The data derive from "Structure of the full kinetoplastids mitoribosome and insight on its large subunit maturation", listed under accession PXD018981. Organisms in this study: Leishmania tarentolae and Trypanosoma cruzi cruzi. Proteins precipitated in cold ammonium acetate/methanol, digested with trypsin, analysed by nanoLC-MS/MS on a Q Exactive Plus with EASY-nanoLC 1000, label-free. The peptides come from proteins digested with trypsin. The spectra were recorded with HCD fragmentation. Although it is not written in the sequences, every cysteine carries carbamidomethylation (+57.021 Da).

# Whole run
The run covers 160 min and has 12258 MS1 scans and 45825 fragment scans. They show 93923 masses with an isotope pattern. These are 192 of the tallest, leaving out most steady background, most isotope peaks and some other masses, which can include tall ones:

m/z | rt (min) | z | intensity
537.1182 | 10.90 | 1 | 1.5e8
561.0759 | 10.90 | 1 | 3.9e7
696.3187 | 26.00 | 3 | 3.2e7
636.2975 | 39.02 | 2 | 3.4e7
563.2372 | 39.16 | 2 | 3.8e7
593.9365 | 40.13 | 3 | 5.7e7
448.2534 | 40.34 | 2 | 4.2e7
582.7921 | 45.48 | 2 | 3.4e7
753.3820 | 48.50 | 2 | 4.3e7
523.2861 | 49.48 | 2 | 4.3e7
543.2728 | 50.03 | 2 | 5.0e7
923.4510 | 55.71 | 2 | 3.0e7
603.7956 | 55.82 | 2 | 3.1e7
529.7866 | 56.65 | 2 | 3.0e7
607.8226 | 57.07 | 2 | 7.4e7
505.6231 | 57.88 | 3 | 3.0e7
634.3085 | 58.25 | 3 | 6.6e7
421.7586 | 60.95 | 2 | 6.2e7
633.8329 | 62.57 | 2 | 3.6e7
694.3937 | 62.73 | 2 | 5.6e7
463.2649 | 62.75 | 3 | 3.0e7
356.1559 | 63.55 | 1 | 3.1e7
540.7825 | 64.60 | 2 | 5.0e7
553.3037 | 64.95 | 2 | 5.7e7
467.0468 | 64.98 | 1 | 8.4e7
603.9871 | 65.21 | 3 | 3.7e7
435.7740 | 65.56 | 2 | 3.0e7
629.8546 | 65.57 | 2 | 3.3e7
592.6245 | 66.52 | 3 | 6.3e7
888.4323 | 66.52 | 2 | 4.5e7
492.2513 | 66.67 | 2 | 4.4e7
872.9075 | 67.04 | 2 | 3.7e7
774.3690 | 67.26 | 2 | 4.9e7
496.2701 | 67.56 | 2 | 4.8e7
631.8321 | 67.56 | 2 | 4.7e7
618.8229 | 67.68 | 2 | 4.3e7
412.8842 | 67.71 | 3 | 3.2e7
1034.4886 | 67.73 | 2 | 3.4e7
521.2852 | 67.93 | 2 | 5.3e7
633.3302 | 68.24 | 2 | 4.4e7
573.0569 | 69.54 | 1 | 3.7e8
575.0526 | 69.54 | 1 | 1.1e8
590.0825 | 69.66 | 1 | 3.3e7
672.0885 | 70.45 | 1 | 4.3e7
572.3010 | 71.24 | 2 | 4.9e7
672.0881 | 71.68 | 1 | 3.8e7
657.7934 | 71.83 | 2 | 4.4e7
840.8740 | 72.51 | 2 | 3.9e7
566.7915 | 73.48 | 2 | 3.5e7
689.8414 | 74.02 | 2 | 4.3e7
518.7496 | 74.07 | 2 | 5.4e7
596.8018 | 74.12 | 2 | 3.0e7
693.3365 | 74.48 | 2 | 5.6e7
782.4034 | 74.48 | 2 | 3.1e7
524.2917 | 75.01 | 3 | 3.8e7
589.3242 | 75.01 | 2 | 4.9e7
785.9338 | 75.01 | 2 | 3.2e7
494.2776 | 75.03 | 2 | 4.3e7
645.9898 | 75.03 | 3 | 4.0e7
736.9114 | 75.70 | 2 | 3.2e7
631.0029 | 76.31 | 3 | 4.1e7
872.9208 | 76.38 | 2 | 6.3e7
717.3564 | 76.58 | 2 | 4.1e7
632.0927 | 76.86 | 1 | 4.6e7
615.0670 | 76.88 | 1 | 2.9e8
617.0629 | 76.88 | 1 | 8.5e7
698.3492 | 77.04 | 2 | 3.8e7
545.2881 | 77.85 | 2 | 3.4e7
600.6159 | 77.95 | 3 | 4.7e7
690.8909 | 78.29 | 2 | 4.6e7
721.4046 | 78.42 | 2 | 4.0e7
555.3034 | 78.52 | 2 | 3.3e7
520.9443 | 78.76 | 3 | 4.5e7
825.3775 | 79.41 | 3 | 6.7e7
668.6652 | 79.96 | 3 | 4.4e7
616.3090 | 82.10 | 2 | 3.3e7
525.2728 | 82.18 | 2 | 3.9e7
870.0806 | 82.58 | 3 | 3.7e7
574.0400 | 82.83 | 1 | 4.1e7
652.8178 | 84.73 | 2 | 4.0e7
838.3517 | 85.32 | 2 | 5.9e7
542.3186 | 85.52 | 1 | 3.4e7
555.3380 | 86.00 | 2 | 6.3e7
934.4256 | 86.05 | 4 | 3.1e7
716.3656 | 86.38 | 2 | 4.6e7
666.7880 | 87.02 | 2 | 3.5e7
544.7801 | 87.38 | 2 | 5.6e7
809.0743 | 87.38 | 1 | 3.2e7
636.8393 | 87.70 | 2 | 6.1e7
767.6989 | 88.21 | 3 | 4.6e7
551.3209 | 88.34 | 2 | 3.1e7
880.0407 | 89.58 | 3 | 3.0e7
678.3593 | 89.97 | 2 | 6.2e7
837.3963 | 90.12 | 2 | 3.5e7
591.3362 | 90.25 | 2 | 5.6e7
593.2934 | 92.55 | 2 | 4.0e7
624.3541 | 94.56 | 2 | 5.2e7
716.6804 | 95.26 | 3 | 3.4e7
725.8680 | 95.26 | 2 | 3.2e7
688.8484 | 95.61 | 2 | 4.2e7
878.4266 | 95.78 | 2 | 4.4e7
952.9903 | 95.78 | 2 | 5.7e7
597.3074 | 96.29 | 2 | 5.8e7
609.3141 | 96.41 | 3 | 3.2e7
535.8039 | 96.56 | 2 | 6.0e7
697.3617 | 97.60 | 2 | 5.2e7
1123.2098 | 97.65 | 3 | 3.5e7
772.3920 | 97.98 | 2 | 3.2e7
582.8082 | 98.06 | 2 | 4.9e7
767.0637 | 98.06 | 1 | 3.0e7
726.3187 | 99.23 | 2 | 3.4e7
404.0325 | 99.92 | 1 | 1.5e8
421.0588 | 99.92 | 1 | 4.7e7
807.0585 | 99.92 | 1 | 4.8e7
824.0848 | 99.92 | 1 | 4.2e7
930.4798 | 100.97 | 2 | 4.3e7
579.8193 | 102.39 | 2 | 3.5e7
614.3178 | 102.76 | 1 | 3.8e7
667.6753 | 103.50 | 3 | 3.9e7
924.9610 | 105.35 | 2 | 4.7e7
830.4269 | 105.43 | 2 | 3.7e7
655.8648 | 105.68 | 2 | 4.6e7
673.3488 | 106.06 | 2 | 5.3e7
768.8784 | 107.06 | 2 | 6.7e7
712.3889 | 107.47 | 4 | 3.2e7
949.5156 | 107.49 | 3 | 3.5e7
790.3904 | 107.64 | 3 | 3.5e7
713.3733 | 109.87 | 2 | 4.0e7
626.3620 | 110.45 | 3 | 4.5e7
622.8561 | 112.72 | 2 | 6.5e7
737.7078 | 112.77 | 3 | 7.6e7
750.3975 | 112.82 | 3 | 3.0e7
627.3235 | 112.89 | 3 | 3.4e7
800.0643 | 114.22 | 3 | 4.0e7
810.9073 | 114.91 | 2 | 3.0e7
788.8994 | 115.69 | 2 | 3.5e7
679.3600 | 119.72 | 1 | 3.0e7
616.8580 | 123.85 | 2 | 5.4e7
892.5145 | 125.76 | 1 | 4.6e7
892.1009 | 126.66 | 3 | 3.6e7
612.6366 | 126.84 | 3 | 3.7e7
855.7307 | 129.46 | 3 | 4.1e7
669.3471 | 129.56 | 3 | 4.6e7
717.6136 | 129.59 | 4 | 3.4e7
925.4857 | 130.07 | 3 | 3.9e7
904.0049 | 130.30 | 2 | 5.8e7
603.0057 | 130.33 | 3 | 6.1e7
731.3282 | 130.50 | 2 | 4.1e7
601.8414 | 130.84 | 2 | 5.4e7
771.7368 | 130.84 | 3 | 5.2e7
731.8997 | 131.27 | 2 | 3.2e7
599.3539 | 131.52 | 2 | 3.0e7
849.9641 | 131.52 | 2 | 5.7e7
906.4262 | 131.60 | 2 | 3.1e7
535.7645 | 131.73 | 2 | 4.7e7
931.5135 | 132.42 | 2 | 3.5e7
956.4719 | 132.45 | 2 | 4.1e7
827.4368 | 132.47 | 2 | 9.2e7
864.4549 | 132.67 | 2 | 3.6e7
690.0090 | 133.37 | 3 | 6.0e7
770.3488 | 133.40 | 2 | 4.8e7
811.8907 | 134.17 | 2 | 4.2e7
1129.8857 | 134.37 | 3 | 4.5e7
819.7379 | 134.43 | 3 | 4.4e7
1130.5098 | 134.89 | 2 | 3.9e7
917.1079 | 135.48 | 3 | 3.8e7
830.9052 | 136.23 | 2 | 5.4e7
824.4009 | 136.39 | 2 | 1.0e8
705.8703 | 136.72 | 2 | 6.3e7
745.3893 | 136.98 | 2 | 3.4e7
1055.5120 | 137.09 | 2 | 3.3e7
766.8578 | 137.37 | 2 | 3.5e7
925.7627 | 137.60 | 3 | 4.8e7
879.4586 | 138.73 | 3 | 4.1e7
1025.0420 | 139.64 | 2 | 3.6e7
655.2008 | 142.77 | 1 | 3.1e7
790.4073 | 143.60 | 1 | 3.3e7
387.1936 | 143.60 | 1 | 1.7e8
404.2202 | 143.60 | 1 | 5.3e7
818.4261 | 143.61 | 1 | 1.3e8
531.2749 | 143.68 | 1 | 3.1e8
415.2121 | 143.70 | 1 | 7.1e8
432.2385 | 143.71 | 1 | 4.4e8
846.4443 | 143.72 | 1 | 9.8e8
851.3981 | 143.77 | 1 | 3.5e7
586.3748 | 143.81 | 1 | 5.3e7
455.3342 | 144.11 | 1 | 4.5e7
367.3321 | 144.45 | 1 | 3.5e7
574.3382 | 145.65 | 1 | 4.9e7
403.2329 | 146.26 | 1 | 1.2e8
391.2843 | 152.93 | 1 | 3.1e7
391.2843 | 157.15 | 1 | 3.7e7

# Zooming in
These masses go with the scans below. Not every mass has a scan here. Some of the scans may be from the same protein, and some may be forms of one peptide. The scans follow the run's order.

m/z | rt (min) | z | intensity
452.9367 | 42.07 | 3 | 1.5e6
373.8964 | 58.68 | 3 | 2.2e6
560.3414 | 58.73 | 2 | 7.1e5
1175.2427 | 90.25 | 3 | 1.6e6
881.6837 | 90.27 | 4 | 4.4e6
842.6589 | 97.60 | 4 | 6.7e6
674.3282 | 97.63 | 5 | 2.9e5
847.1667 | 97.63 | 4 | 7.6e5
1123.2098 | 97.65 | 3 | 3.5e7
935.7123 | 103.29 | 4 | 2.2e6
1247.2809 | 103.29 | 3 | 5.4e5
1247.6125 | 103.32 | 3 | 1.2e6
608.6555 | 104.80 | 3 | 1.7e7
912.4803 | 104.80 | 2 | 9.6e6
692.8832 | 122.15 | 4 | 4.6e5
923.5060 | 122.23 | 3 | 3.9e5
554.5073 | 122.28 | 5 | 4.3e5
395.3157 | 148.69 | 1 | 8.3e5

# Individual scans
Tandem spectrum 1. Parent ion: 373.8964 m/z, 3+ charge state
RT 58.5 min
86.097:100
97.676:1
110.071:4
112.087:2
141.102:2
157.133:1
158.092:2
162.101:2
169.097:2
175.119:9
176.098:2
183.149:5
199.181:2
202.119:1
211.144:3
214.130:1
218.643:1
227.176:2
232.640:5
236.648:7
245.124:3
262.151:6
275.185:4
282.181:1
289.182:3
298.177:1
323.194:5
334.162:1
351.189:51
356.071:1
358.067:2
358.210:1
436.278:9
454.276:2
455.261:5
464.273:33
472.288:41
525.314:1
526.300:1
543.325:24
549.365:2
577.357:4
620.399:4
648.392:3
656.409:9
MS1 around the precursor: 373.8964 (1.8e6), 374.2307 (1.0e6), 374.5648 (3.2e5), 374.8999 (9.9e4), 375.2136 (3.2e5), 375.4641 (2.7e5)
Ions assigned: 175.119: y1 +R | 262.151: y2 +S | 472.288: y4 +PL | 236.648: y4^2 | 543.325: y5 +A | 656.409: y6 +L | 214.130: b2 +RG | 351.189: b3 +H | 176.098: b3^2 | 464.273: b4 +L | 232.640: b4^2 | 577.357: b5 +L | 289.182: b5^2 | 648.392: b6 +A | 158.092: y1-17 | 245.124: y2-17 | 358.210: y3-17 | 454.276: y4-18 | 455.261: y4-17 | 525.314: y5-18 | 526.300: y5-17 | 334.162: b3-17 | 323.194: a3 | 436.278: a4 | 549.365: a5 | 620.399: a6 | 141.102: int(AP-28) | 169.097: int(AP) | 183.149: int(PL-28) | 199.181: int(LL-28) | 211.144: int(PL) | 227.176: int(LL) | 282.181: int(LAP) | 298.177: int(PLS) | 86.097: Imm-L/I | 110.071: Imm-H | 112.087: Imm-R-17
Call: RGHLLAPLSR (0.99)
Source protein: Mitochondrial RNA binding complex 1 subunit (LtaPh_3327400, A0A640KWS6)

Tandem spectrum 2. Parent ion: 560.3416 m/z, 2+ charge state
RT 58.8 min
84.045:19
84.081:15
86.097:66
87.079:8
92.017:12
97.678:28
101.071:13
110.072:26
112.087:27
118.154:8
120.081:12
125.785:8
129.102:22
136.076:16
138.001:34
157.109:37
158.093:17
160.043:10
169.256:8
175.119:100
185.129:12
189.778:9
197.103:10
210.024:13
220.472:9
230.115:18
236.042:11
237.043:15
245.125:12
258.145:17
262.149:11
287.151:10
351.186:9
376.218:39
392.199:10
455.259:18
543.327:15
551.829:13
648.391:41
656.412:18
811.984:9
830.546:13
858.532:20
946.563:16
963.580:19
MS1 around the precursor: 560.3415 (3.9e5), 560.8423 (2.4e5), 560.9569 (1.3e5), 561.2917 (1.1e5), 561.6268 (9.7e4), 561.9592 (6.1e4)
Same neutral mass as scan 1, at another charge and at about the same time. Shared peaks include that scan's b3, b6, y1, y2, y5 and y6.
Ions assigned: 175.119: y1 +R | 262.149: y2 +S | 543.327: y5 +APL | 656.412: y6 +L | 963.580: y9 +GHL | 351.186: b3 +RGH | 648.391: b6 +LLA | 858.532: b8 +PL | 157.109: y1-18 | 158.093: y1-17 | 245.125: y2-17 | 455.259: y4-17 | 946.563: y9-17 | 197.103: b2-17 | 551.829: precursor-17^2 | 185.129: int(LA) | 86.097: Imm-L/I | 110.072: Imm-H | 112.087: Imm-R-17
Call: RGHLLAPLSR (0.99)
Source protein: Mitochondrial RNA binding complex 1 subunit (LtaPh_3327400, A0A640KWS6)

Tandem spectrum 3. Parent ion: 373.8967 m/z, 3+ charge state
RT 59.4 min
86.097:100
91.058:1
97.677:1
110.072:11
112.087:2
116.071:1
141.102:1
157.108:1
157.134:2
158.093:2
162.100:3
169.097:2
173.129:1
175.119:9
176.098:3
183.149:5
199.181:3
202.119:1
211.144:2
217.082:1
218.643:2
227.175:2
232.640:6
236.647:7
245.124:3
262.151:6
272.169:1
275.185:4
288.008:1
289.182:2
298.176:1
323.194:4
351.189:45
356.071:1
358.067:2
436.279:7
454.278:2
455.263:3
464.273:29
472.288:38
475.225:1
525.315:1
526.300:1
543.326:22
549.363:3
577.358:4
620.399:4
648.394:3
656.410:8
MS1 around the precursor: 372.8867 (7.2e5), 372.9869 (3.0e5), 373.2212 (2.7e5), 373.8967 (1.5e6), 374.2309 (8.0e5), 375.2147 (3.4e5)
The same neutral mass as scan 2, in a different charge state. Recurring here: scan 2's b3, b6, y1, y2, y5 and y6.
Ions assigned: 175.119: y1 +R | 262.151: y2 +S | 472.288: y4 +PL | 236.647: y4^2 | 543.326: y5 +A | 272.169: y5^2 | 656.410: y6 +L | 351.189: b3 +RGH | 176.098: b3^2 | 464.273: b4 +L | 232.640: b4^2 | 577.358: b5 +L | 289.182: b5^2 | 648.394: b6 +A | 157.108: y1-18 | 158.093: y1-17 | 245.124: y2-17 | 454.278: y4-18 | 455.263: y4-17 | 525.315: y5-18 | 526.300: y5-17 | 323.194: a3 | 436.279: a4 | 549.363: a5 | 620.399: a6 | 141.102: int(AP-28) | 169.097: int(AP) | 183.149: int(PL-28) | 199.181: int(LL-28) | 211.144: int(PL) | 227.175: int(LL) | 298.176: int(PLS) | 86.097: Imm-L/I | 110.072: Imm-H | 112.087: Imm-R-17
Call: RGHLLAPLSR (0.99)
Source protein: Mitochondrial RNA binding complex 1 subunit (LtaPh_3327400, A0A640KWS6)

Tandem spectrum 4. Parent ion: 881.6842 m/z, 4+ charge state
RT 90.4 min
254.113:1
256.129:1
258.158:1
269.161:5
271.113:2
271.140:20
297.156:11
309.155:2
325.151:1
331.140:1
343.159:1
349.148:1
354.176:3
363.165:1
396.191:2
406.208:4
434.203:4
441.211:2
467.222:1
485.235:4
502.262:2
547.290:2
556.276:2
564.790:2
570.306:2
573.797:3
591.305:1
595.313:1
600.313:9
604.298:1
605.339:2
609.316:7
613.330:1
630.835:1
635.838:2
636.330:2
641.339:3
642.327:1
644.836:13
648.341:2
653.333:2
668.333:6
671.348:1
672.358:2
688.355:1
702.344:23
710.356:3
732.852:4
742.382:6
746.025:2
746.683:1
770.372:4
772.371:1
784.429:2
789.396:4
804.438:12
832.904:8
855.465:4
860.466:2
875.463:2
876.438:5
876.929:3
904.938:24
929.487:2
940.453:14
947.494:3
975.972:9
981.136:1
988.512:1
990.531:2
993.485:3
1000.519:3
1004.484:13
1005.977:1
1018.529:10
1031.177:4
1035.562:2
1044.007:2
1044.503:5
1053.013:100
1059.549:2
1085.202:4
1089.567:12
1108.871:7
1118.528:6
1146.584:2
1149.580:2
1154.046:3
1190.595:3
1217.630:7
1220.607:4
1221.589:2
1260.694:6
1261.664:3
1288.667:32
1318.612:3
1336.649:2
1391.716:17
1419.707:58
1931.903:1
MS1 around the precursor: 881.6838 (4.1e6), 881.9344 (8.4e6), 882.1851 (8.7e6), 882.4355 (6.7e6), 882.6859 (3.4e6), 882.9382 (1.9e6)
Ions assigned: 604.298: y11^2 | 668.333: y13^2 +GA | 732.852: y14^2 +E | 789.396: y15^2 +L | 832.904: y16^2 +S | 876.438: y17^2 +S | 904.938: y18^2 +G | 940.453: y19^2 +A | 975.972: y20^2 +A | 1004.484: y21^2 +G | 1053.013: y22^2 +P | 702.344: y22^3 | 1118.528: y23^2 +M | 746.025: y23^3 | 1154.046: y24^2 +A | 1085.202: y33^3 | 1108.871: y34^3 +A | 271.140: b3 +AQA | 434.203: b4 +Y | 547.290: b5 +L | 648.341: b6 +T | 804.438: b7 +R | 988.512: b9 +PS | 1059.549: b10 +A | 1146.584: b11 +S | 573.797: b11^2 | 1217.630: b12 +A | 609.316: b12^2 | 1288.667: b13 +A | 644.836: b13^2 | 1419.707: b14 +M | 710.356: b14^2 | 570.306: y4-17 | 1318.612: y13-17 | 1044.007: y22-18^2 | 1044.503: y22-17^2 | 254.113: b3-17 | 564.790: b11-18^2 | 600.313: b12-18^2 | 635.838: b13-18^2 | 636.330: b13-17^2 | 406.208: a4 | 1391.716: a14 | 256.129: int(PSA) | 258.158: int(TR) | 297.156: int(PGAA) | 343.159: int(PSAS) | 349.148: int(YGGA) | 354.176: int(PGAAG) | 363.165: int(QAY) | 441.211: int(PGAAGS) | 485.235: int(PSASAA)
Call: AQAYLTRPSASAAMPGAAGSSLEGAGSYGGAQQQRR (0.99)
Source protein: Mitochondrial RNA binding complex 1 subunit (LtaPh_3327400, A0A640KWS6)

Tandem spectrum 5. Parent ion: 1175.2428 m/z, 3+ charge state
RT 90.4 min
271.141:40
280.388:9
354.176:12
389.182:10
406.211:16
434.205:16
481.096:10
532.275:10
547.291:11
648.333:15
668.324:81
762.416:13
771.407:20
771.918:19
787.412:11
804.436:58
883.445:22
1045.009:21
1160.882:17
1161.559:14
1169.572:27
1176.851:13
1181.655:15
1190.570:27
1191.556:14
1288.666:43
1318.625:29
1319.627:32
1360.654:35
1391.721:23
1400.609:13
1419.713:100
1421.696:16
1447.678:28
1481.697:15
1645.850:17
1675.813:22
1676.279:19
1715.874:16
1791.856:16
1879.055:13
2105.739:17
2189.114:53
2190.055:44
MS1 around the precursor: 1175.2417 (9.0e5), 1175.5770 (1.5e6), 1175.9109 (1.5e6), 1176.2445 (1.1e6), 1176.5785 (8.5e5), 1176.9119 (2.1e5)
The same neutral mass as scan 4, in a different charge state and at about the same time. The peaks in common include scan 4's b3, b4, b5, b6, b7, b13, b14 and y13^2.
Ions assigned: 532.275: y9^2 | 668.324: y13^2 | 1360.654: y29^2 | 271.141: b3 +AQA | 434.205: b4 +Y | 547.291: b5 +L | 648.333: b6 +T | 804.436: b7 +R | 1288.666: b13 | 1419.713: b14 +M | 1715.874: b18 | 883.445: y8-17 | 1190.570: y11-17 | 1318.625: y13-17 | 1447.678: y14-17 | 1791.856: y18-17 | 787.412: b7-17 | 406.211: a4 | 1391.721: a14 | 1169.572: precursor-17^3 | 354.176: int(PGAAG) | 1319.627: y13-17 M+1
Call: AQAYLTRPSASAAMPGAAGSSLEGAGSYGGAQQQRR (0.90)
Source protein: Mitochondrial RNA binding complex 1 subunit (LtaPh_3327400, A0A640KWS6)

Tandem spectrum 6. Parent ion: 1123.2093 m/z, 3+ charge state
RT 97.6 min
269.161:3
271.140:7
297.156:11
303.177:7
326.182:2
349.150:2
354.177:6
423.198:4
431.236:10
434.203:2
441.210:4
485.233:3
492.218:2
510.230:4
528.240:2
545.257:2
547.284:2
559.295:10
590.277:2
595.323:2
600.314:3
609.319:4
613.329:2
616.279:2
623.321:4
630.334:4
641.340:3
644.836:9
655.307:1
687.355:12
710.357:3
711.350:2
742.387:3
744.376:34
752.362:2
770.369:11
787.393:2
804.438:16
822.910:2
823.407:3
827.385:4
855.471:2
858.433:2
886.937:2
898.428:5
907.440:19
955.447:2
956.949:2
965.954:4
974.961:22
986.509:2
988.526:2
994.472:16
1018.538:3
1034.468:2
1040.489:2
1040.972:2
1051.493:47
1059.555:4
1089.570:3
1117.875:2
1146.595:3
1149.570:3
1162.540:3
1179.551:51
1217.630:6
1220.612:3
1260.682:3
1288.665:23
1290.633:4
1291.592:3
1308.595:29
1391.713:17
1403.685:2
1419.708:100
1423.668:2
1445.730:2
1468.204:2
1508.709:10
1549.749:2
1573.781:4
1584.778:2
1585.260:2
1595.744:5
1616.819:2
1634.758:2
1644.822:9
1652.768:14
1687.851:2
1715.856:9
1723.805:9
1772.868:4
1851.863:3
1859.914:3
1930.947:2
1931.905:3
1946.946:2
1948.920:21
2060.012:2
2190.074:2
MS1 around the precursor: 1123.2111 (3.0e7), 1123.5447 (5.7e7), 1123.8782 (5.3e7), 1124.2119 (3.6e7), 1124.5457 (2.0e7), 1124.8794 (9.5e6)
Against scan 5, the neutral mass is about 156.10 Da lighter. Shared peaks include that scan's b3, b4, b5, b7, b13, b14 and b18. Shifted by that mass, divided by the ion's charge: scan 5's y13^2 to 590.277 (y12^2 here).
Ions assigned: 303.177: y2 +QR | 431.236: y3 +Q | 559.295: y4 +Q | 630.334: y5 +A | 687.355: y6 +G | 744.376: y7 +G | 907.440: y8 +Y | 994.472: y9 +S | 1051.493: y10 +G | 1179.551: y12 +GA | 590.277: y12^2 | 1308.595: y13 +E | 711.350: y14^2 +L | 1508.709: y15 +S | 1595.744: y16 +S | 1652.768: y17 +G | 1723.805: y18 +A | 1851.863: y20 +GA | 1948.920: y21 +P | 974.961: y21^2 | 1040.489: y22^2 +M | 271.140: b3 +AQA | 434.203: b4 +Y | 547.284: b5 +L | 804.438: b7 +TR | 988.526: b9 +PS | 1059.555: b10 +A | 1146.595: b11 +S | 1217.630: b12 +A | 609.319: b12^2 | 1288.665: b13 +A | 644.836: b13^2 | 1419.708: b14 +M | 710.357: b14^2 | 1573.781: b16 +PG | 787.393: b16^2 | 1644.822: b17 +A | 822.910: b17^2 | 1715.856: b18 +A | 858.433: b18^2 | 1772.868: b19 +G | 886.937: b19^2 | 1859.914: b20 +S | 1946.946: b21 +S | 2060.012: b22 +L | 1034.468: y10-17 | 1634.758: y17-18 | 1931.905: y21-17 | 965.954: y21-18^2 | 600.314: b12-18^2 | 1391.713: a14 | 1616.819: a17 | 1687.851: a18 | 297.156: int(PGAA) | 349.150: int(YGGA) | 354.177: int(PGAAG) | 441.210: int(PGAAGS) | 485.233: int(PSASAA) | 823.407: b17^2 M+1
Call: AQAYLTRPSASAAMPGAAGSSLEGAGSYGGAQQQR (0.99)
Source protein: Mitochondrial RNA binding complex 1 subunit (LtaPh_3327400, A0A640KWS6)

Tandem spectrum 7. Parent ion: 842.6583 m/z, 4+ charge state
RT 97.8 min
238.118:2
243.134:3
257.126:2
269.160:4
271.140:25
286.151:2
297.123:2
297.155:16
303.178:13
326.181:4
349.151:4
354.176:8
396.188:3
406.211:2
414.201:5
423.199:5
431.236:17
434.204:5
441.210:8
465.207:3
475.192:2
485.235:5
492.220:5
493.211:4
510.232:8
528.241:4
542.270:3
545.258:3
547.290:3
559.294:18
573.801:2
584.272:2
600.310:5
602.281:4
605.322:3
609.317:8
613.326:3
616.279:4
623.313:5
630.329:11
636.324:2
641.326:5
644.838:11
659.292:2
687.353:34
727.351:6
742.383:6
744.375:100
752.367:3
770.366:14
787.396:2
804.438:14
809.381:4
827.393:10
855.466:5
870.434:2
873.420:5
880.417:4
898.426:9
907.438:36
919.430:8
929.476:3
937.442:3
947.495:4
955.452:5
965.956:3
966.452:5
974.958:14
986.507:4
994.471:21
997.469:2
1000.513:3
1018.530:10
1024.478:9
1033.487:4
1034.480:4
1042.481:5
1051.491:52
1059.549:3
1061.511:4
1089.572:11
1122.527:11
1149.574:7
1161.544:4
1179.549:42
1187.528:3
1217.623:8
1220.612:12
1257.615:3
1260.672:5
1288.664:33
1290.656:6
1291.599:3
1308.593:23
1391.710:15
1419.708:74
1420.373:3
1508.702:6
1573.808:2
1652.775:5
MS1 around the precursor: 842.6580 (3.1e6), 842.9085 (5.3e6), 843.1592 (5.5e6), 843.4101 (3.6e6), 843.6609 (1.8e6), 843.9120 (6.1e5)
The same neutral mass as scan 6, at another charge and at about the same time. Recurring here: scan 6's y8, y9, y10, y12, y13, y15, y17 and y21^2.
Ions assigned: 303.178: y2 +QR | 431.236: y3 +Q | 559.294: y4 +Q | 630.329: y5 +A | 687.353: y6 +G | 744.375: y7 +G | 907.438: y8 +Y | 994.471: y9 +S | 1051.491: y10 +G | 1122.527: y11 +A | 1179.549: y12 +G | 1308.593: y13 +E | 1508.702: y15 +SL | 1652.775: y17 +GS | 974.958: y21^2 | 271.140: b3 +AQA | 434.204: b4 +Y | 547.290: b5 +L | 804.438: b7 +TR | 1059.549: b10 +PSA | 573.801: b11^2 +S | 1217.623: b12 +A | 609.317: b12^2 | 1288.664: b13 +A | 644.838: b13^2 | 1419.708: b14 +M | 787.396: b16^2 +PG | 286.151: y2-17 | 542.270: y4-17 | 727.351: y7-17 | 1033.487: y10-18 | 1161.544: y12-18 | 965.956: y21-18^2 | 966.452: y21-17^2 | 600.310: b12-18^2 | 636.324: b13-17^2 | 406.211: a4 | 1260.672: a13 | 1391.710: a14 | 243.134: int(LE) | 257.126: int(QQ) | 297.155: int(PGAA) | 349.151: int(YGGA) | 354.176: int(PGAAG) | 414.201: int(PSASA) | 441.210: int(PGAAGS) | 485.235: int(PSASAA)
Call: AQAYLTRPSASAAMPGAAGSSLEGAGSYGGAQQQR (0.99)
Source protein: Mitochondrial RNA binding complex 1 subunit (LtaPh_3327400, A0A640KWS6)

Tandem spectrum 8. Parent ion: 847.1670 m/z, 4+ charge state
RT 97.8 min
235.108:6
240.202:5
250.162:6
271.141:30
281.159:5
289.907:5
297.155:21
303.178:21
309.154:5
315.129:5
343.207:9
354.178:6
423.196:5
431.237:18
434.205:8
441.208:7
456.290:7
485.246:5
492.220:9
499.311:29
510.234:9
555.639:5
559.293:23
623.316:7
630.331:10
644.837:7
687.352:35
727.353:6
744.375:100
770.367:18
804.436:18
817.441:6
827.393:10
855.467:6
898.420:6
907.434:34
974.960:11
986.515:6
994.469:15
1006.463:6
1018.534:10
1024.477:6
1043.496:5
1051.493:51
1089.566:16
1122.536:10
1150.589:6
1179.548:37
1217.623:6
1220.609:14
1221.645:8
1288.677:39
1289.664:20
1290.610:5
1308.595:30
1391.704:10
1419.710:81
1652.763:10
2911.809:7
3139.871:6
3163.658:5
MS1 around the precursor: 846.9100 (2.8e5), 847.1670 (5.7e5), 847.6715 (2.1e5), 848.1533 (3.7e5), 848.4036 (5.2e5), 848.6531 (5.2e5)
Ions assigned: 303.178: y2 +QR | 431.237: y3 +Q | 559.293: y4 +Q | 630.331: y5 +A | 687.352: y6 +G | 744.375: y7 +G | 907.434: y8 +Y | 994.469: y9 +S | 1051.493: y10 +G | 1122.536: y11 +A | 1179.548: y12 +G | 1308.595: y13 +E | 1652.763: y17 | 974.960: y21^2 | 271.141: b3 +AQA | 434.205: b4 +Y | 804.436: b7 +LTR | 1217.623: b12 | 1288.677: b13 +A | 644.837: b13^2 | 727.353: y7-17 | 235.108: int(AY) | 297.155: int(PGAA) | 315.129: int(EGAG) | 354.178: int(PGAAG) | 441.208: int(PGAAGS)
Call: AQAYLTRPSASAAM(ox)PGAAGSSLEGAGSYGGAQQQR at M+2 (0.80); else AQAYLTRPSASAAMP(ox)GAAGSSLEGAGSYGGAQQQR at M+2 (0.05)
Source protein: Mitochondrial RNA binding complex 1 subunit (LtaPh_3327400, A0A640KWS6)

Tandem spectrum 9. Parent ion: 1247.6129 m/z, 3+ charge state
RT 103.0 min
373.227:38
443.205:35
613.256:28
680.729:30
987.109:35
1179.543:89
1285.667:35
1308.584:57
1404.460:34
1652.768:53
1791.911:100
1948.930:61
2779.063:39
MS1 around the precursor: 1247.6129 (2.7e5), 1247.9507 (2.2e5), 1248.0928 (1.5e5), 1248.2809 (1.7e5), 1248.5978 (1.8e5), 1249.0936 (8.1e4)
Ions assigned: 1179.543: y12 | 1308.584: y13 +E | 1652.768: y17 | 1948.930: y21 | 373.227: b3 +FPK | 1791.911: b17
Call: FPKAQAYLTRPSASAAMPGAAGSSLEGAGSYGGAQQQR at M+1 (0.60)
Source protein: Mitochondrial RNA binding complex 1 subunit (LtaPh_3327400, A0A640KWS6), if the peptide is right

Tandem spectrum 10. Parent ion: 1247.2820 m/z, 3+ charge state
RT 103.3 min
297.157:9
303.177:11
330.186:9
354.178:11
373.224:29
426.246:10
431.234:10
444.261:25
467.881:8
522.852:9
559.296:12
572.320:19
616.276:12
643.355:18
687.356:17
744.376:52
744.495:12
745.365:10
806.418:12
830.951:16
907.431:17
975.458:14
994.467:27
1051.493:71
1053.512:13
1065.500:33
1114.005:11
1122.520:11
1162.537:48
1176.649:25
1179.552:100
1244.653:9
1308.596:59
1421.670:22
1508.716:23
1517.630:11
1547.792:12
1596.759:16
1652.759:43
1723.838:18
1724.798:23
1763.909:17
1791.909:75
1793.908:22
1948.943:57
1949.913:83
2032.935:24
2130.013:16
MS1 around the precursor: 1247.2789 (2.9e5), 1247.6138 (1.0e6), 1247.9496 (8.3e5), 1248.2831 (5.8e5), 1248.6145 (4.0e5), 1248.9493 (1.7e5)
Against scan 6, the neutral mass is about 372.22 Da heavier. The peaks in common include scan 6's y8, y9, y10, y12, y13, y15, y17 and y21. Shifted by that mass, divided by the ion's charge: scan 6's b3 to 643.355 (b6 here), b4 to 806.418 (b7 here), b7 to 1176.649 (b10 here), b13^2 to 830.951 (b16^2 here), b14 to 1791.909 (b17 here).
Ions assigned: 303.177: y2 +QR | 431.234: y3 +Q | 559.296: y4 +Q | 687.356: y6 +GA | 744.376: y7 +G | 907.431: y8 +Y | 994.467: y9 +S | 1051.493: y10 +G | 1122.520: y11 +A | 1179.552: y12 +G | 1308.596: y13 +E | 1421.670: y14 +L | 1508.716: y15 +S | 1652.759: y17 +GS | 1948.943: y21 | 373.224: b3 +FPK | 444.261: b4 +A | 572.320: b5 +Q | 643.355: b6 +A | 806.418: b7 +Y | 1176.649: b10 +LTR | 830.951: b16^2 | 1791.909: b17 +M | 1162.537: y12-17 | 426.246: b4-18 | 297.157: int(PGAA) | 354.178: int(PGAAG)
Call: FPKAQAYLTRPSASAAMPGAAGSSLEGAGSYGGAQQQR (0.99)
Source protein: Mitochondrial RNA binding complex 1 subunit (LtaPh_3327400, A0A640KWS6)

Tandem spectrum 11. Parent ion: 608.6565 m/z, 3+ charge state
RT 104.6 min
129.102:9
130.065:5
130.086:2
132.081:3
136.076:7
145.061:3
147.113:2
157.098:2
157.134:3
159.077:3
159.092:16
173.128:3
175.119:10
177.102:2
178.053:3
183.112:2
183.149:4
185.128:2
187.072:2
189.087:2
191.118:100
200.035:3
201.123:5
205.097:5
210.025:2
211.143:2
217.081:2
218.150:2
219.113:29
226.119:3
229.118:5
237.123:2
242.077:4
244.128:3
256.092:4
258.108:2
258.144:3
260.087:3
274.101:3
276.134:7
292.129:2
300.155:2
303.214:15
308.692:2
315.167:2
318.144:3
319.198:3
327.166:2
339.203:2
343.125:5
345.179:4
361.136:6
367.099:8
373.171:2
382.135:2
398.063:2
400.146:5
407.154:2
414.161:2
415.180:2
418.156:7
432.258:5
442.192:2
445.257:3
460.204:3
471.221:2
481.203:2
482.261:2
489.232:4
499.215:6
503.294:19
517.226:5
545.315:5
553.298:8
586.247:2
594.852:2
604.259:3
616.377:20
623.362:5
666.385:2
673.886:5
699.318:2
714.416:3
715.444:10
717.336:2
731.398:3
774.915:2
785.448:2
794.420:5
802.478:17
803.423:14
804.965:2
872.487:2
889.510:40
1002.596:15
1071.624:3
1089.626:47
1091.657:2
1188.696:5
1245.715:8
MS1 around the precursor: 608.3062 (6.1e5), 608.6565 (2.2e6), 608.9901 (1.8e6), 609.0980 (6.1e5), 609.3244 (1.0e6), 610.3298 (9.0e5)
Ions assigned: 175.119: y1 +R | 303.214: y2 +K | 432.258: y3 +E | 503.294: y4 +A | 616.377: y5 +I | 308.692: y5^2 | 715.444: y6 +V | 802.478: y7 +S | 889.510: y8 +S | 445.257: y8^2 | 1002.596: y9 +L | 1089.626: y10 +S | 545.315: y10^2 | 1188.696: y11 +V | 594.852: y11^2 | 1245.715: y12 +G | 623.362: y12^2 | 673.886: y13^2 +T | 731.398: y14^2 +D | 774.915: y15^2 +S | 803.423: y16^2 +G | 219.113: b2 +AF | 276.134: b3 +G | 785.448: y7-17 | 872.487: y8-17 | 1071.624: y10-18 | 794.420: y16-18^2 | 191.118: a2 | 129.102: int(GV-28) | 145.061: int(GS) | 157.098: int(GV) | 157.134: int(IA-28) | 159.077: int(TG) | 173.128: int(SL-28) | 177.102: int(FG-28) | 183.112: int(SL-18) | 185.128: int(IA) | 189.087: int(DT-28) | 201.123: int(SL) | 205.097: int(FG) | 217.081: int(DT) | 226.119: int(GVS-18) | 242.077: int(GSD-18) | 244.128: int(GVS) | 256.092: int(DTG-18) | 258.144: int(EK) | 260.087: int(GSD) | 274.101: int(DTG) | 292.129: int(FGS) | 345.179: int(TGVS) | 361.136: int(GSDT) | 373.171: int(DTGV) | 407.154: int(FGSD)
Call: AFGSDTGVSLSSVIAEKR (0.99)
Source protein: Mitochondrial RNA binding complex 1 subunit (LtaPh_3327400, A0A640KWS6)

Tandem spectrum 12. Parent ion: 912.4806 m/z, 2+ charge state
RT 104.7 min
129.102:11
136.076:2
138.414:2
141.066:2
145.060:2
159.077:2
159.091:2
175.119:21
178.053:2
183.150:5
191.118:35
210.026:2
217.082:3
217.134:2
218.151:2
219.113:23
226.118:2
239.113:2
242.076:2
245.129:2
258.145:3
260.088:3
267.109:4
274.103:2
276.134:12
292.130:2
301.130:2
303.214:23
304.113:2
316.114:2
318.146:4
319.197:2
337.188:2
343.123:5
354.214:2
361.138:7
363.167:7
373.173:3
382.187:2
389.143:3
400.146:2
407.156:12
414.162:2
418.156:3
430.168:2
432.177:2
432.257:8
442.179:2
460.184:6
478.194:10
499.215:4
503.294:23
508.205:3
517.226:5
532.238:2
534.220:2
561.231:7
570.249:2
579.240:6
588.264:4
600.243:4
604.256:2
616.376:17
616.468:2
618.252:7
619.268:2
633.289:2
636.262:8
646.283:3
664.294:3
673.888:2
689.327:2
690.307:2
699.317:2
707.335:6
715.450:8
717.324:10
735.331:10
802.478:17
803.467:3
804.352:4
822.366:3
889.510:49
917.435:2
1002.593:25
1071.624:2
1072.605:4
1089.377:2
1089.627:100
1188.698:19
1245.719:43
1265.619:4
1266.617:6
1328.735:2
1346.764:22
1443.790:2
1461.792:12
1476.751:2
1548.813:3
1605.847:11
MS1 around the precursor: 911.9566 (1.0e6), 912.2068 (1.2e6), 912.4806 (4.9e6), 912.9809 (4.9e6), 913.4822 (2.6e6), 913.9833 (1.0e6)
The same neutral mass as scan 11, in a different charge state and at about the same time. Recurring here: scan 11's y6, y7, y8, y9, y10, y11, y12 and y13^2.
Ions assigned: 175.119: y1 +R | 303.214: y2 +K | 432.257: y3 +E | 503.294: y4 +A | 616.376: y5 +I | 715.450: y6 +V | 802.478: y7 +S | 889.510: y8 +S | 1002.593: y9 +L | 1089.627: y10 +S | 1188.698: y11 +V | 1245.719: y12 +G | 1346.764: y13 +T | 673.888: y13^2 | 1461.792: y14 +D | 1548.813: y15 +S | 1605.847: y16 +G | 219.113: b2 +AF | 276.134: b3 +G | 363.167: b4 +S | 478.194: b5 +D | 579.240: b6 +T | 636.262: b7 +G | 735.331: b8 +V | 822.366: b9 +S | 1071.624: y10-18 | 1072.605: y10-17 | 1443.790: y14-18 | 460.184: b5-18 | 561.231: b6-18 | 618.252: b7-18 | 717.324: b8-18 | 804.352: b9-18 | 917.435: b10-18 | 191.118: a2 | 707.335: a8 | 141.066: int(TG-18) | 145.060: int(GS) | 159.077: int(TG) | 217.082: int(DT) | 242.076: int(GSD-18) | 258.145: int(EK) | 260.088: int(GSD) | 274.103: int(DTG) | 292.130: int(FGS) | 304.113: int(SDT) | 361.138: int(GSDT) | 373.173: int(DTGV) | 407.156: int(FGSD)
Call: AFGSDTGVSLSSVIAEKR (0.99)
Source protein: Mitochondrial RNA binding complex 1 subunit (LtaPh_3327400, A0A640KWS6)

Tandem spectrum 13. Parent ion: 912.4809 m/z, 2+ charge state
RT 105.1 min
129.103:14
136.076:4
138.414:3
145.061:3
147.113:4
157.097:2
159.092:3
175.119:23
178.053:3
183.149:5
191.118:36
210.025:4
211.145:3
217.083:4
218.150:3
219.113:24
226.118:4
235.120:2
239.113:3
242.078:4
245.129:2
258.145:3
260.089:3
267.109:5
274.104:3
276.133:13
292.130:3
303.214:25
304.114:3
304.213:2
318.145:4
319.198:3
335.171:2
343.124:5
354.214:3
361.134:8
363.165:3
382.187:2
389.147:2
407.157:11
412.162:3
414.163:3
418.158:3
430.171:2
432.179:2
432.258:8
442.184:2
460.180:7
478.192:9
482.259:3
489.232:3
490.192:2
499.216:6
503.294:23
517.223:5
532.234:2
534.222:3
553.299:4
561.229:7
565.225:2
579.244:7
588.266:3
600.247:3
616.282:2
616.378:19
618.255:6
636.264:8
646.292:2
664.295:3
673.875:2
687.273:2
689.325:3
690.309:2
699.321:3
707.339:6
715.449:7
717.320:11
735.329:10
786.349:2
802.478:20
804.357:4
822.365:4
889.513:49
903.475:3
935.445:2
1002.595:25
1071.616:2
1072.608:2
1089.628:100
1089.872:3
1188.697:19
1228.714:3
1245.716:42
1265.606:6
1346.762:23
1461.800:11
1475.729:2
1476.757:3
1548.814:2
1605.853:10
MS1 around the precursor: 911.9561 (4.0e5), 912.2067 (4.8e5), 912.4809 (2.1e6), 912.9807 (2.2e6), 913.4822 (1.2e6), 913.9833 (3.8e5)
The same neutral mass as scan 11, at another charge and at about the same time. Recurring here: scan 11's y5, y6, y7, y8, y9, y10, y11 and y12.
Ions assigned: 175.119: y1 +R | 303.214: y2 +K | 432.258: y3 +E | 503.294: y4 +A | 616.378: y5 +I | 715.449: y6 +V | 802.478: y7 +S | 889.513: y8 +S | 1002.595: y9 +L | 1089.628: y10 +S | 1188.697: y11 +V | 1245.716: y12 +G | 1346.762: y13 +T | 1461.800: y14 +D | 1548.814: y15 +S | 1605.853: y16 +G | 219.113: b2 +AF | 276.133: b3 +G | 363.165: b4 +S | 478.192: b5 +D | 579.244: b6 +T | 636.264: b7 +G | 735.329: b8 +V | 822.365: b9 +S | 935.445: b10 +L | 1071.616: y10-18 | 1072.608: y10-17 | 460.180: b5-18 | 561.229: b6-18 | 618.255: b7-18 | 717.320: b8-18 | 804.357: b9-18 | 191.118: a2 | 335.171: a4 | 707.339: a8 | 903.475: precursor-18^2 | 129.103: int(GV-28) | 145.061: int(GS) | 157.097: int(GV) | 217.083: int(DT) | 242.078: int(GSD-18) | 258.145: int(EK) | 260.089: int(GSD) | 274.104: int(DTG) | 292.130: int(FGS) | 304.114: int(SDT) | 361.134: int(GSDT) | 407.157: int(FGSD)
Call: AFGSDTGVSLSSVIAEKR (0.99)
Source protein: Mitochondrial RNA binding complex 1 subunit (LtaPh_3327400, A0A640KWS6)

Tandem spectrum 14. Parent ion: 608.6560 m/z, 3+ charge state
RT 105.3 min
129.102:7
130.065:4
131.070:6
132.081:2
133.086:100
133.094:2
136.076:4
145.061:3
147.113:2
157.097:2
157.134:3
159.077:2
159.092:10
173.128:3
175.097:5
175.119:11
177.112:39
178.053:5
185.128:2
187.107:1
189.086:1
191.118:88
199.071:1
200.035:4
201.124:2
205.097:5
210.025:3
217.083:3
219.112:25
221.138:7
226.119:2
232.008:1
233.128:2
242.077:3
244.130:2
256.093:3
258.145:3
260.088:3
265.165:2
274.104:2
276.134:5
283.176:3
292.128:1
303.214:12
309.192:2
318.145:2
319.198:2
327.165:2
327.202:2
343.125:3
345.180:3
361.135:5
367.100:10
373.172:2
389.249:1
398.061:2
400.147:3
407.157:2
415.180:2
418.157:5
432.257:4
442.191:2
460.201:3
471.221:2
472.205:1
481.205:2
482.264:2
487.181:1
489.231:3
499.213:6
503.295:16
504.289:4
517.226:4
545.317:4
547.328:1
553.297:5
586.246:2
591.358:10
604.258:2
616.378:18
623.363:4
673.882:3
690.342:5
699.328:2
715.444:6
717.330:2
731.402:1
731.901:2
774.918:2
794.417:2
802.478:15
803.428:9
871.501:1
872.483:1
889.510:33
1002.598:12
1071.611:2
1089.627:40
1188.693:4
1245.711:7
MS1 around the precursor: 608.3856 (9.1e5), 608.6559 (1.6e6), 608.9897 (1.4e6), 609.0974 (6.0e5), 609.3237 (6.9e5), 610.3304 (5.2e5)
Same neutral mass as scan 12, at another charge. Recurring here: scan 12's y6, y7, y8, y9, y10, y11, y12 and y13^2.
Ions assigned: 175.119: y1 +R | 303.214: y2 +K | 432.257: y3 +E | 503.295: y4 +A | 616.378: y5 +I | 715.444: y6 +V | 802.478: y7 +S | 889.510: y8 +S | 1002.598: y9 +L | 1089.627: y10 +S | 545.317: y10^2 | 1188.693: y11 +V | 1245.711: y12 +G | 623.363: y12^2 | 673.882: y13^2 +T | 731.402: y14^2 +D | 774.918: y15^2 +S | 803.428: y16^2 +G | 219.112: b2 +AF | 276.134: b3 +G | 871.501: y8-18 | 872.483: y8-17 | 1071.611: y10-18 | 794.417: y16-18^2 | 191.118: a2 | 129.102: int(GV-28) | 145.061: int(GS) | 157.097: int(GV) | 157.134: int(IA-28) | 159.077: int(TG) | 173.128: int(SL-28) | 185.128: int(IA) | 187.107: int(VS) | 189.086: int(DT-28) | 199.071: int(DT-18) | 201.124: int(SL) | 205.097: int(FG) | 217.083: int(DT) | 226.119: int(GVS-18) | 242.077: int(GSD-18) | 244.130: int(GVS) | 256.093: int(DTG-18) | 258.145: int(EK) | 260.088: int(GSD) | 274.104: int(DTG) | 292.128: int(FGS) | 345.180: int(TGVS) | 361.135: int(GSDT) | 373.172: int(DTGV) | 407.157: int(FGSD) | 731.901: y14^2 M+1
Call: AFGSDTGVSLSSVIAEKR (0.99)
Source protein: Mitochondrial RNA binding complex 1 subunit (LtaPh_3327400, A0A640KWS6)

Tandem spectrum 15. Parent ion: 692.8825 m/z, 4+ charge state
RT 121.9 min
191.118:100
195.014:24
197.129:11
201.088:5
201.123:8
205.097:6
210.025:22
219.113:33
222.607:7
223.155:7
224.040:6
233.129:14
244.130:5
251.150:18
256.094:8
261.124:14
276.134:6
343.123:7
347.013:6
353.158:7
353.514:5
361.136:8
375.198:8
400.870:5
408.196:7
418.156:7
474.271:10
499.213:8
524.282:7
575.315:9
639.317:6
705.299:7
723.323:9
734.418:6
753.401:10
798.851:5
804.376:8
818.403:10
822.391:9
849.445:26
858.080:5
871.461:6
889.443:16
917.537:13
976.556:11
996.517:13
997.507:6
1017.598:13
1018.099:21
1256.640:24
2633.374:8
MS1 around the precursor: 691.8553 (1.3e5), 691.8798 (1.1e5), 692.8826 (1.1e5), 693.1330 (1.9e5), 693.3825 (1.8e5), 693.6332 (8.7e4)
Against scan 11, this peptide measures about 944.55 Da heavier. Recurring here: scan 11's b2 and b3. Shifted by that mass, divided by the ion's charge: scan 11's y8^2 to 917.537 (y17^2 here), y10^2 to 1017.598 (y19^2 here).
Ions assigned: 917.537: y17^2 | 1017.598: y19^2 +SL | 219.113: b2 +AF | 276.134: b3 +G | 191.118: a2 | 244.130: int(GVS) | 361.136: int(GSDT) | 1018.099: y19^2 M+1
Call: AFGSDTGVSLSSVIAEKRGHLLAPLSR (0.60)
Source protein: Mitochondrial RNA binding complex 1 subunit (LtaPh_3327400, A0A640KWS6), if the peptide is right
Probably mixed in: HNQQNTVPYFPLDTFTR, charge 3, m/z 693.34; its peaks: 524.282: y4 | 822.391: b7 | 849.445: y7 | 996.517: y8

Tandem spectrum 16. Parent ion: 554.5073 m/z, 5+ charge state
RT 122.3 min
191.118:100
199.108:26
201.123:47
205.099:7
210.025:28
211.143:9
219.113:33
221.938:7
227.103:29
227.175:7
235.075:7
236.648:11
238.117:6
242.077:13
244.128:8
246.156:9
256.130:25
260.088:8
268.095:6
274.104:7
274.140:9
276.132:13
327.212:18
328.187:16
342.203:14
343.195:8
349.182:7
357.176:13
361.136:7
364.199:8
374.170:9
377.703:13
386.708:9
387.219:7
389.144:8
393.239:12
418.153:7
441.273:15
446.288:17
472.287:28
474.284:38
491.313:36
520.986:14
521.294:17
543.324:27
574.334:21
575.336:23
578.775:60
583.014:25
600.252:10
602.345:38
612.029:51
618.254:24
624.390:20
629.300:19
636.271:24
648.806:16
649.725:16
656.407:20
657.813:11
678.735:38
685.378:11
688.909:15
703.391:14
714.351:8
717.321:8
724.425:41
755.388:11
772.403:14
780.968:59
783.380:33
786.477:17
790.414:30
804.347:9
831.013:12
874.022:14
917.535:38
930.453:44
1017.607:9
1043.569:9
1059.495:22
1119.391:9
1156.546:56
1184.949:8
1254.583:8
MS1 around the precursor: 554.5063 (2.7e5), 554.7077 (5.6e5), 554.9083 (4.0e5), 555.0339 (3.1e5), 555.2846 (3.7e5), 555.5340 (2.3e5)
Relative to scan 11, this peptide measures about 944.55 Da heavier. Recurring here: that scan's b2 and b3. Moved by the same mass, divided by the ion's charge: that scan's y5^2 to 780.968 (y14^2 here), y8^2 to 917.535 (y17^2 here), y10^2 to 1017.607 (y19^2 here).
Ions assigned: 472.287: y4 | 236.648: y4^2 | 543.324: y5 +A | 656.407: y6 +L | 624.390: y11^2 | 688.909: y12^2 +E | 724.425: y13^2 +A | 780.968: y14^2 +I | 520.986: y14^3 | 874.022: y16^2 +SV | 583.014: y16^3 | 917.535: y17^2 +S | 612.029: y17^3 | 649.725: y18^3 +L | 1017.607: y19^2 +S | 678.735: y19^3 | 219.113: b2 +AF | 276.132: b3 +G | 636.271: b7 | 618.254: b7-18 | 717.321: b8-18 | 804.347: b9-18 | 191.118: a2 | 242.077: int(GSD-18) | 244.128: int(GVS) | 256.130: int(SSV-18) | 260.088: int(GSD) | 274.104: int(DTG) | 274.140: int(SSV) | 361.136: int(GSDT)
Call: AFGSDTGVSLSSVIAEKRGHLLAPLSR (0.99)
Source protein: Mitochondrial RNA binding complex 1 subunit (LtaPh_3327400, A0A640KWS6)
Probably mixed in: RIGFQTSLGTPEFFDMSKR, charge 4, m/z 555.03; its peaks: 327.212: b3 | 474.284: b4 | 602.345: b5 | 703.391: b6 | 783.380: y6 | 930.453: y7 | 1059.495: y8 | 1156.546: y9

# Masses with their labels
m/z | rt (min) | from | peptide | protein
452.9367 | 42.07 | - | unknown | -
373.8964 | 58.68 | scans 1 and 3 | RGHLLAPLSR | Mitochondrial RNA binding complex 1 subunit (A0A640KWS6)
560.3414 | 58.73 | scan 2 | RGHLLAPLSR | Mitochondrial RNA binding complex 1 subunit (A0A640KWS6)
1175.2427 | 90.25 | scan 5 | AQAYLTRPSASAAMPGAAGSSLEGAGSYGGAQQQRR | Mitochondrial RNA binding complex 1 subunit (A0A640KWS6)
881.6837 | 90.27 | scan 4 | AQAYLTRPSASAAMPGAAGSSLEGAGSYGGAQQQRR | Mitochondrial RNA binding complex 1 subunit (A0A640KWS6)
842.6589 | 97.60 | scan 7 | AQAYLTRPSASAAMPGAAGSSLEGAGSYGGAQQQR | Mitochondrial RNA binding complex 1 subunit (A0A640KWS6)
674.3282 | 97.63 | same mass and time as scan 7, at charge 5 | AQAYLTRPSASAAMPGAAGSSLEGAGSYGGAQQQR | Mitochondrial RNA binding complex 1 subunit (A0A640KWS6)
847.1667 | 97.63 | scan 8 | AQAYLTRPSASAAM(ox)PGAAGSSLEGAGSYGGAQQQR at M+2 (site uncertain) | Mitochondrial RNA binding complex 1 subunit (A0A640KWS6)
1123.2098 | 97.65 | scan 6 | AQAYLTRPSASAAMPGAAGSSLEGAGSYGGAQQQR | Mitochondrial RNA binding complex 1 subunit (A0A640KWS6)
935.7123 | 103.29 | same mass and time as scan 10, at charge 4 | FPKAQAYLTRPSASAAMPGAAGSSLEGAGSYGGAQQQR | Mitochondrial RNA binding complex 1 subunit (A0A640KWS6)
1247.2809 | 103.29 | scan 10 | FPKAQAYLTRPSASAAMPGAAGSSLEGAGSYGGAQQQR | Mitochondrial RNA binding complex 1 subunit (A0A640KWS6)
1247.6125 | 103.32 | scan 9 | FPKAQAYLTRPSASAAMPGAAGSSLEGAGSYGGAQQQR at M+1 (uncertain) | Mitochondrial RNA binding complex 1 subunit (A0A640KWS6), if the peptide is right
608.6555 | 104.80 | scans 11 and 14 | AFGSDTGVSLSSVIAEKR | Mitochondrial RNA binding complex 1 subunit (A0A640KWS6)
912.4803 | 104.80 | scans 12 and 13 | AFGSDTGVSLSSVIAEKR | Mitochondrial RNA binding complex 1 subunit (A0A640KWS6)
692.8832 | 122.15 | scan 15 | AFGSDTGVSLSSVIAEKRGHLLAPLSR (uncertain) | Mitochondrial RNA binding complex 1 subunit (A0A640KWS6), if the peptide is right
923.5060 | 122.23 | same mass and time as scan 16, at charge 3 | AFGSDTGVSLSSVIAEKRGHLLAPLSR | Mitochondrial RNA binding complex 1 subunit (A0A640KWS6)
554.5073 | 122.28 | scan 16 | AFGSDTGVSLSSVIAEKRGHLLAPLSR | Mitochondrial RNA binding complex 1 subunit (A0A640KWS6)
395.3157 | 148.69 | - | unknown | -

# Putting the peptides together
- Scans 1, 2, 3, 4, 5, 6, 7, 8, 10, 11, 12, 13, 14 and 16: 6 peptides of Mitochondrial RNA binding complex 1 subunit (LtaPh_3327400, A0A640KWS6). These scans cover residues 519-557 and 563-589 of its 845 residues. Scans 9 and 15 may belong here too.